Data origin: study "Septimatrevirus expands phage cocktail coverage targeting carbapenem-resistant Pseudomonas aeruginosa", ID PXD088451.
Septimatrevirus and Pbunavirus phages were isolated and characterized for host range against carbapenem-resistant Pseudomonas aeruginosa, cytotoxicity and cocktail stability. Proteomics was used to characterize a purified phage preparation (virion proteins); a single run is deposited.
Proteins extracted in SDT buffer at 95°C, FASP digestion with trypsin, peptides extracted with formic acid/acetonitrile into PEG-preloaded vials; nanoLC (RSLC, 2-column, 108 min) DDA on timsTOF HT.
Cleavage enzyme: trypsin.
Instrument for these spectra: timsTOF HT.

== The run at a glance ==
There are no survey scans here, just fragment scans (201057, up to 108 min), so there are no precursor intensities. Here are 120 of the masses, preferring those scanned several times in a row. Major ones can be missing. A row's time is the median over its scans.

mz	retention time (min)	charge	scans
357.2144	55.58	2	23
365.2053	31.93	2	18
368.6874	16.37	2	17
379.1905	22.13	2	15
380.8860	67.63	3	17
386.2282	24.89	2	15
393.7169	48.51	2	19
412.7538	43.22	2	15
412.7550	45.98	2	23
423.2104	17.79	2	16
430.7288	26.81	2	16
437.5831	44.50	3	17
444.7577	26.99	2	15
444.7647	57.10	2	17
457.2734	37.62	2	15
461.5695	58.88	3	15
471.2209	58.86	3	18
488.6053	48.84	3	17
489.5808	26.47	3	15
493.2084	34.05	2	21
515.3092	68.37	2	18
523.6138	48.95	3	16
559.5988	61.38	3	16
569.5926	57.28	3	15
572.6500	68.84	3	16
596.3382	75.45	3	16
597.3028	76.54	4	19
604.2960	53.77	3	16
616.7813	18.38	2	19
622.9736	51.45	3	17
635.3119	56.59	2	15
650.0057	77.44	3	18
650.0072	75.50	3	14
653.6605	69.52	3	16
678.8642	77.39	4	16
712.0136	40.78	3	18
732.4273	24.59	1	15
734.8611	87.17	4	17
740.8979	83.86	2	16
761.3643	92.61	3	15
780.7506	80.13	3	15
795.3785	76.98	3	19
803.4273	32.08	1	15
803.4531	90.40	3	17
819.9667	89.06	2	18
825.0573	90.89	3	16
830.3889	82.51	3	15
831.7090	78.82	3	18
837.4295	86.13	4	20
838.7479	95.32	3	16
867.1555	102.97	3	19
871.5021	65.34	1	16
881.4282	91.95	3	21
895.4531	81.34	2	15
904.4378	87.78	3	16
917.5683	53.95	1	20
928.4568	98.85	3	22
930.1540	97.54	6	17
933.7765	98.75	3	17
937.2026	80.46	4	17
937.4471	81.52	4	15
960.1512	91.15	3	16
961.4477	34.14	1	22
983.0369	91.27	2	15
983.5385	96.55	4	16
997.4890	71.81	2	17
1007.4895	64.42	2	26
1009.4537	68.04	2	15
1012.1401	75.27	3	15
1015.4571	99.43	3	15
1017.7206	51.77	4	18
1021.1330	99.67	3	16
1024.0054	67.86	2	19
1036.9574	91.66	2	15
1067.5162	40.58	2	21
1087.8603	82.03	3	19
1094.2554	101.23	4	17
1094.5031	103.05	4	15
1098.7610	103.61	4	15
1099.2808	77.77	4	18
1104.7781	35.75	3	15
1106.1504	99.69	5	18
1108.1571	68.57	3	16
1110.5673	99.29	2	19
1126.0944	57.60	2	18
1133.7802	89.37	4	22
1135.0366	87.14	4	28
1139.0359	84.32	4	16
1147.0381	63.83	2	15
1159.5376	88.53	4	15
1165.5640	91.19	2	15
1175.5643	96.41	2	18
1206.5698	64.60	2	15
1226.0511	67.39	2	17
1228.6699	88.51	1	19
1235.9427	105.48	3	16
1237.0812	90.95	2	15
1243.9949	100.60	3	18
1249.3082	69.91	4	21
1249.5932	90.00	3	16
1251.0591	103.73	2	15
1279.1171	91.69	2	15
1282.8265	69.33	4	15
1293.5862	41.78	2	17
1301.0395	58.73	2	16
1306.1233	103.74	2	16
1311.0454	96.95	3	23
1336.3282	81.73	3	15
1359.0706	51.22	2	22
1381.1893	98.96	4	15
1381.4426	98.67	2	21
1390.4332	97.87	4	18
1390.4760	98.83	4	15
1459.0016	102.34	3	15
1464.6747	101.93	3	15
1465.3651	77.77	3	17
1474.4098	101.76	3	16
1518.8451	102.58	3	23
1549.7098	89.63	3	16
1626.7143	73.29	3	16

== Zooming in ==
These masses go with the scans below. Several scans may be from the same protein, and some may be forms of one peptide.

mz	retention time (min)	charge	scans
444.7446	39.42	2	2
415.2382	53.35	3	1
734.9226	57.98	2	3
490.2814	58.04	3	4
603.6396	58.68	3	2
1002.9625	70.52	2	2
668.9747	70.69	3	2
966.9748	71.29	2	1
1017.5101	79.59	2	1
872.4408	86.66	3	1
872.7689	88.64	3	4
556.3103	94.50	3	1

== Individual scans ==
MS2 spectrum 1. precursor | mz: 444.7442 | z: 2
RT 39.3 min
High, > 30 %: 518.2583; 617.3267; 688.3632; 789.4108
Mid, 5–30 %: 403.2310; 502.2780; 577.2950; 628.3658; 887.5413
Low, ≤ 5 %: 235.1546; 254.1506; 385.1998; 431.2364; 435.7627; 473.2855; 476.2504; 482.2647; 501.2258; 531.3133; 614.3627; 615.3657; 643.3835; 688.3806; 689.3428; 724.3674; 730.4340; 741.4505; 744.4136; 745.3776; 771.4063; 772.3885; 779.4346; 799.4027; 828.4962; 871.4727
Assignment: VTAVDLDR
Confidence: 99%
Peak annotations: 254.15 b3-H2O | 403.23 y3 | 518.26 y4 | 617.33 y5 | 688.36 y6 | 771.41 y7-H2O | 772.39 y7-NH3 | 789.41 y7

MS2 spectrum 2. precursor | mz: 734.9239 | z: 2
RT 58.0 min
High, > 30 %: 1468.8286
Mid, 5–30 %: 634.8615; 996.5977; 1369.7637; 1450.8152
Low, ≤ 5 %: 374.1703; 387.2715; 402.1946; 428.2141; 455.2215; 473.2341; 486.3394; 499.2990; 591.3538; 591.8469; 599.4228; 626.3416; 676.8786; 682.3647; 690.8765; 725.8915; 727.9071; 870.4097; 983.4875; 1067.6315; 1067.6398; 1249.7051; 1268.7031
Assignment: VTSNAPYHLVLVR
Confidence: 99%
Peak annotations: 387.27 y3 | 402.19 b4 | 455.22 b5-H2O | 473.23 b5 | 486.34 y4 | 591.35 y10++ | 599.42 y5 | 626.34 y11-NH3++ | 634.86 y11++ | 676.88 y12-NH3++ | 870.41 b8 | 983.49 b9 | 996.60 y8 | 1067.64 y9 | 1268.70 y11 | 1369.76 y12 | 1468.83 parent

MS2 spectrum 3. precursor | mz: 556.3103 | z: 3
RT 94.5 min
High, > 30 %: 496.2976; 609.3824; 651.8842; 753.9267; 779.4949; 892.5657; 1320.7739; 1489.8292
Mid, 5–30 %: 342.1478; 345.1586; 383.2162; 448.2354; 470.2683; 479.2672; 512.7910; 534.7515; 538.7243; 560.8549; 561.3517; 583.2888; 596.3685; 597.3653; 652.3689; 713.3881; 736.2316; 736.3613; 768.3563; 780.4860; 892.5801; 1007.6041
Assignment: SAWEALDLGILLAHR at M+2
Confidence: 99%
Peak annotations: 345.16 b3 | 383.22 y3 | 479.27 y4-NH3 | 496.30 y4 | 560.85 y10++ | 561.35 y10++ M+1 | 596.37 y11++ | 609.38 y5 | 651.88 y12-H2O++ | 652.37 y12-NH3++ | 753.93 y13++ | 779.49 y7 | 892.57 y8 | 1007.60 y9 | 1320.77 y12 | 1489.83 y13-NH3

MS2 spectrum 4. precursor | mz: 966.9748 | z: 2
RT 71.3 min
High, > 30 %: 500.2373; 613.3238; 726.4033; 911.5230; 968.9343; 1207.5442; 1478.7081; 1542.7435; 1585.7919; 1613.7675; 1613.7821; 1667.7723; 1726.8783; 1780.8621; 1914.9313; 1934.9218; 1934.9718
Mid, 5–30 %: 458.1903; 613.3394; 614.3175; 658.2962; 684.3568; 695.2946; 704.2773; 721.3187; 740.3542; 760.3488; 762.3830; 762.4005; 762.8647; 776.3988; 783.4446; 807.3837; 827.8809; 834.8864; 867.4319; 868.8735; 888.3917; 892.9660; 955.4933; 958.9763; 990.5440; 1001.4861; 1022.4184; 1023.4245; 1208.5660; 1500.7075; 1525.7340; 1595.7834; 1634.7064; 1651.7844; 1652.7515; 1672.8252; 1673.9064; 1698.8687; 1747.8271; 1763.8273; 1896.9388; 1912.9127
Assignment: AEVEAILGKPTEC(cam)SGALGM
Confidence: 90%
Peak annotations: 500.24 b5 | 613.32 b6 | 695.29 y7 | 726.40 b7 | 762.86 b15-H2O++ | 807.38 b16++ | 911.52 b9 | 990.54 b10-H2O | 1022.42 y10 | 1207.54 y12 | 1525.73 b15-NH3 | 1542.74 b15 | 1585.79 a16 | 1595.78 b16-H2O | 1613.78 b16 | 1698.87 a17 | 1726.88 b17

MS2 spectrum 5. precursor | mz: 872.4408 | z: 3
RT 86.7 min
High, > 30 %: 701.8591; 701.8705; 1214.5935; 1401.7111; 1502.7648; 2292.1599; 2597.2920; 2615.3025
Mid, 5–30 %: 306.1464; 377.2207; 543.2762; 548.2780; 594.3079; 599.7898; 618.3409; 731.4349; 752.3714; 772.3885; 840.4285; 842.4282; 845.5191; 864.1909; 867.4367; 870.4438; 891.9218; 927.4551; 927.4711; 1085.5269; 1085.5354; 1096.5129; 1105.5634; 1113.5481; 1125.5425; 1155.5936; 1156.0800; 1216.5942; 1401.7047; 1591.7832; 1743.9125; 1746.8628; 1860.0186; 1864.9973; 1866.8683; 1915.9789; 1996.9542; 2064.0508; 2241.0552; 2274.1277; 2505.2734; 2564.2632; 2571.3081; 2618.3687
Assignment: KWNGDVAVGWTPDEDTLIELTAGK
Confidence: 90%
Peak annotations: 548.28 b10-H2O++ | 618.34 y6 | 731.43 y7 | 870.44 b8 | 927.47 b9 | 1085.54 y21-NH3++ | 1096.51 b10-NH3 | 1113.55 b10 | 1214.59 b11 | 1401.71 y13 | 1502.76 y14 | 1866.87 b17-H2O | 1915.98 y18 | 2615.30 parent

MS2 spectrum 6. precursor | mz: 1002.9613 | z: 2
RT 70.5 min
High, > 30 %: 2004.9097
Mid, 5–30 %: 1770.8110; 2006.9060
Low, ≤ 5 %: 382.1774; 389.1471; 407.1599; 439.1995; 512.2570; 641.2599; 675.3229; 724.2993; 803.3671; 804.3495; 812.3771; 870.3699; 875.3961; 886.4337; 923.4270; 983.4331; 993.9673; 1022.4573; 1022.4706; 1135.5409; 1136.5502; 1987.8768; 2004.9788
Assignment: YAFGSDTQLFAEYAHER
Confidence: 99%
Peak annotations: 382.18 b3 | 407.16 internal FGSD | 439.20 b4 | 512.26 y4 | 641.26 b6 | 675.32 y5 | 724.30 b7-H2O | 803.37 y14-H2O++ | 812.38 y14++ | 870.37 b8 | 875.40 y7 | 983.43 b9 | 993.97 parent-H2O++ | 1022.47 y8 | 1135.54 y9 | 1136.55 y9 M+1 | 1770.81 y15 | 2004.91 parent

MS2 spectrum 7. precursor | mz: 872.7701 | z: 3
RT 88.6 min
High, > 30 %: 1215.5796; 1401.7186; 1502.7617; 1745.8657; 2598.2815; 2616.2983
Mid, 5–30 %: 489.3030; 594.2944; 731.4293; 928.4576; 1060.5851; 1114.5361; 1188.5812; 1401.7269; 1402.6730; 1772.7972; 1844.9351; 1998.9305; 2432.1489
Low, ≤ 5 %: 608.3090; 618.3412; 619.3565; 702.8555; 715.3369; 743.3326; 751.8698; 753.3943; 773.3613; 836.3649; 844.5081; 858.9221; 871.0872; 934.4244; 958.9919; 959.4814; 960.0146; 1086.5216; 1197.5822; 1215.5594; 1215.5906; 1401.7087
Against scan 5, the neutral mass is about 0.99 Da heavier. Shared peaks include that scan's y6, y7, y13 and y14. Shifted by that mass: scan 5's b9 to 928.46, b10 to 1114.54, b11 to 1215.58.
Assignment: KWN(deam)GDVAVGWTPDEDTLIELTAGK
Confidence: 80%
Peak annotations: 489.30 y5 | 618.34 y6 | 731.43 y7 | 751.87 y14++ | 836.36 b15++ | 844.51 y8 | 928.46 b9 | 934.42 b17-H2O++ | 1060.59 y10 | 1114.54 b10 | 1197.58 b11-H2O | 1215.58 b11 | 1401.71 y13 | 1502.76 y14 | 1745.87 y16 | 1772.80 b16 | 1844.94 y17 | 1998.93 b18

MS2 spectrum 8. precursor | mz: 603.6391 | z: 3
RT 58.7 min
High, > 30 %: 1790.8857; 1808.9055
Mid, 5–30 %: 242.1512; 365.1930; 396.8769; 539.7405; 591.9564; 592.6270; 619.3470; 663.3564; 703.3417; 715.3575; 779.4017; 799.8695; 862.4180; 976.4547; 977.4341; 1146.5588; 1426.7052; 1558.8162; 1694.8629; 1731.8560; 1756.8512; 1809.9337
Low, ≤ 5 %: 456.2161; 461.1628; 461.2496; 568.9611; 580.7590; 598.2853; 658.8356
Assignment: NHLQGLTDNLDHIYR
Confidence: 90%
Peak annotations: 365.19 b3 | 658.84 y11++ | 663.36 b6 | 703.34 y5 | 779.40 y13++ | 862.42 b8-NH3 | 976.45 b9-NH3 | 1146.56 y9 | 1426.71 y12-H2O | 1694.86 y14 | 1808.91 parent

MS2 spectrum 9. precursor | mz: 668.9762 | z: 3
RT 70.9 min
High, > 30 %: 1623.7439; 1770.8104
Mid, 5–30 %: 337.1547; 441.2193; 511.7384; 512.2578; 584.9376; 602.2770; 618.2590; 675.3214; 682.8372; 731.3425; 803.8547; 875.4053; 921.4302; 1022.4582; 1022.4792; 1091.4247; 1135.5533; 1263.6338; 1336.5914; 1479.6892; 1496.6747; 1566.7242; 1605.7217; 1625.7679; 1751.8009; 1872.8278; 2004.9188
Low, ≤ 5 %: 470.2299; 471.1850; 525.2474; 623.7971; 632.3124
The same neutral mass as scan 6, in a different charge state and at about the same time. Shared peaks include that scan's y4, y5, y7, y8, y9 and y15.
Assignment: YAFGSDTQLFAEYAHER
Confidence: 99%
Peak annotations: 441.22 y3 | 511.74 y8++ | 512.26 y4 | 623.80 y10-NH3++ | 632.31 y10++ | 675.32 y5 | 682.84 y11++ | 731.34 y12-H2O++ | 803.85 y14-NH3++ | 875.41 y7 | 921.43 y16++ | 1022.48 y8 | 1135.55 y9 | 1479.69 y12 | 1566.72 y13 | 1605.72 y14-H2O | 1623.74 y14 | 1770.81 y15 | 2004.92 parent

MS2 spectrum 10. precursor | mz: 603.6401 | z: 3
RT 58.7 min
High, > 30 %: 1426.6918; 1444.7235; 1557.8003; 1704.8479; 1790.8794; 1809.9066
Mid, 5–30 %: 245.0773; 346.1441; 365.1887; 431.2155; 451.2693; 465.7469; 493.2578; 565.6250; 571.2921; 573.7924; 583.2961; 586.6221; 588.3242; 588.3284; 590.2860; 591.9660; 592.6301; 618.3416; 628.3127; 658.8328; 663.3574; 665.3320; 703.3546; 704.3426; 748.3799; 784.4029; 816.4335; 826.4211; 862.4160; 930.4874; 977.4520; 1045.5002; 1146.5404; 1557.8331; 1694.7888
Same precursor as scan 8 and at about the same time. Recurring here: that scan's b3, b6, y5, y9 and y11++.
Assignment: NHLQGLTDNLDHIYR
Confidence: 99%
Peak annotations: 365.19 b3 | 431.22 b8-H2O++ | 451.27 y3 | 465.75 y7++ | 493.26 b4 | 565.63 y14+++ | 571.29 y4-NH3 | 588.32 y4 | 658.83 y11++ | 663.36 b6 | 703.35 y5 | 816.43 y6 | 862.42 b8-NH3 | 930.49 y7 | 1045.50 y8 | 1146.54 y9 | 1426.69 y12-H2O | 1444.72 y12 | 1557.80 y13

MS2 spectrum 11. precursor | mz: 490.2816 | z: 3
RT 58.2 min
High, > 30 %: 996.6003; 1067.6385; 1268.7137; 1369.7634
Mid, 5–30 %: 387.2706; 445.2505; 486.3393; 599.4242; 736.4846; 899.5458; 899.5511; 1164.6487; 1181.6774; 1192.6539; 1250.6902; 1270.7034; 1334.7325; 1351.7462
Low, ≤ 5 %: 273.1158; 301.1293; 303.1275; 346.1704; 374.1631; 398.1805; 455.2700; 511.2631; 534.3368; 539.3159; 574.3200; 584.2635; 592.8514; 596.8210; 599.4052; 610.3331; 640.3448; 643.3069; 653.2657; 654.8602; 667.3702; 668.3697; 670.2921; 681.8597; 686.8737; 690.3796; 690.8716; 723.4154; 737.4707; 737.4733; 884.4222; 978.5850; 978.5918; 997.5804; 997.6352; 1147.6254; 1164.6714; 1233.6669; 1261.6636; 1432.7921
Same neutral mass as scan 2, in a different charge state and at about the same time. Shared peaks include that scan's y3, y4, y5, y8, y9, y11 and y12.
Assignment: VTSNAPYHLVLVR
Confidence: 99%
Peak annotations: 301.13 internal YH | 303.13 internal TSN | 387.27 y3 | 398.18 internal PYH | 486.34 y4 | 511.26 internal PYHL | 599.42 y5 | 610.33 internal PYHLV | 723.42 internal PYHLVL | 736.48 y6 | 899.55 y7 | 996.60 y8 | 1067.64 y9 | 1164.65 y10-NH3 | 1181.68 y10 | 1250.69 y11-H2O | 1268.71 y11 | 1351.75 y12-H2O | 1369.76 y12

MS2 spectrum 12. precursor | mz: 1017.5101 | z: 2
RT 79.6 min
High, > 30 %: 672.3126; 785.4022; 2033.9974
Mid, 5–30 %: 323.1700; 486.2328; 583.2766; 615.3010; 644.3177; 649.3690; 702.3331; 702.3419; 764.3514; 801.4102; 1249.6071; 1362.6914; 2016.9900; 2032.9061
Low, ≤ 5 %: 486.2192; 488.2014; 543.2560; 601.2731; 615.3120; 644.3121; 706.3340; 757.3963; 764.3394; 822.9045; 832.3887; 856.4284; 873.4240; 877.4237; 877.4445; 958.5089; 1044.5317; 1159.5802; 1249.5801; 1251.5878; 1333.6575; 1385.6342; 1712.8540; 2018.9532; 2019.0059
Assignment: RYLDSETVERLASHW(ox)R
Confidence: 25%
Next best: RYLDSETVERLASH(ox)WR, 15%
The peaks do not settle the modification site.
Peak annotations (top candidate): 583.28 y4-H2O | 601.27 y4 | 672.31 y5 | 764.35 b6 | 785.40 y6 | 1249.61 b10 | 1362.69 b11 | 2034.00 parent

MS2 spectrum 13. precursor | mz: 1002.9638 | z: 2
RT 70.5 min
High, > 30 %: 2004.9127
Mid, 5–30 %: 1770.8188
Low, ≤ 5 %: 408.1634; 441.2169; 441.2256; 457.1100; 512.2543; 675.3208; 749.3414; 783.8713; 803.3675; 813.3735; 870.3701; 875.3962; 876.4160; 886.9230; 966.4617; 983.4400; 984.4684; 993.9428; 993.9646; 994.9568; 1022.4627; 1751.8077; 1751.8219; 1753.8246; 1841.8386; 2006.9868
Same precursor as scan 6 and at about the same time. Shared peaks include that scan's b8, b9, y4, y5, y7, y8 and y15.
Assignment: YAFGSDTQLFAEYAHER
Confidence: 99%
Peak annotations: 441.22 y3 | 512.25 y4 | 675.32 y5 | 783.87 y13++ | 803.37 y14-H2O++ | 870.37 b8 | 875.40 y7 | 983.44 b9 | 993.94 parent-H2O++ | 1022.46 y8 | 1770.82 y15 | 1841.84 y16 | 2004.91 parent

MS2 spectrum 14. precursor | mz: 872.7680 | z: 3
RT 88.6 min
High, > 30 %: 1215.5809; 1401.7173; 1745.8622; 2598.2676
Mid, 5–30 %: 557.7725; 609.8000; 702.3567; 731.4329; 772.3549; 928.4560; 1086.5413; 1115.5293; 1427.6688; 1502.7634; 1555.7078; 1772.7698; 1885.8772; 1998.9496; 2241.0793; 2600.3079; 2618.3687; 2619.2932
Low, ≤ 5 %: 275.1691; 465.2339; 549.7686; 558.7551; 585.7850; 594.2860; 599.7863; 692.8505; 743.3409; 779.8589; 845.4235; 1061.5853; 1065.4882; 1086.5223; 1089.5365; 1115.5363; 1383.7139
Relative to scan 5, the neutral mass is about 0.98 Da heavier. Recurring here: scan 5's y7, y13 and y14. Shifted by that mass: that scan's b9 to 928.46, b11 to 1215.58.
Assignment: KWN(deam)GDVAVGWTPDEDTLIELTAGK
Confidence: 80%
Peak annotations: 275.17 y3 | 557.77 b10++ | 599.79 b11-NH3++ | 692.85 y13-NH3++ | 731.43 y7 | 928.46 b9 | 1215.58 b11 | 1383.71 y13-H2O | 1401.72 y13 | 1427.67 b13 | 1502.76 y14 | 1745.86 y16 | 1772.77 b16 | 1885.88 b17 | 1998.95 b18 | 2241.08 b20

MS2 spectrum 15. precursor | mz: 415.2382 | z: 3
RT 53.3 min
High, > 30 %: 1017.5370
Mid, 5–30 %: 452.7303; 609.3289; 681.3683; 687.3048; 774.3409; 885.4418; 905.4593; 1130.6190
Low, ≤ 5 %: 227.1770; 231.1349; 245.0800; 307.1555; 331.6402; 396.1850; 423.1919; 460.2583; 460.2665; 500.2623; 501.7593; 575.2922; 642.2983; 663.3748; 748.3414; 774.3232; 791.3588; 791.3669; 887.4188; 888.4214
Assignment: LLLLSEDERR
Confidence: 99%
Peak annotations: 227.18 b2 | 245.08 internal ED | 396.19 y6++ | 452.73 y7++ | 460.27 y3 | 500.26 y8-H2O++ | 575.29 y4 | 687.30 y5-NH3 | 774.34 y6-NH3 | 791.37 y6 | 887.42 y7-NH3 | 888.42 y7-NH3 M+1 | 1017.54 y8 | 1130.62 y9

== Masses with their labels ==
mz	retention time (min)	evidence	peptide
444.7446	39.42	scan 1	VTAVDLDR
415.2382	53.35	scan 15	LLLLSEDERR
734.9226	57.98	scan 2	VTSNAPYHLVLVR
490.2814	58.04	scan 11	VTSNAPYHLVLVR
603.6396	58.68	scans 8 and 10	NHLQGLTDNLDHIYR
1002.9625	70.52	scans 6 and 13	YAFGSDTQLFAEYAHER
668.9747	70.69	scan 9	YAFGSDTQLFAEYAHER
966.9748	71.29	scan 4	AEVEAILGKPTEC(cam)SGALGM
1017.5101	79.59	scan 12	RYLDSETVERLASHW(ox)R (only a guess)
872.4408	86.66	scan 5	KWNGDVAVGWTPDEDTLIELTAGK
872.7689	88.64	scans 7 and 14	KWN(deam)GDVAVGWTPDEDTLIELTAGK (uncertain)
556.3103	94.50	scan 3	SAWEALDLGILLAHR at M+2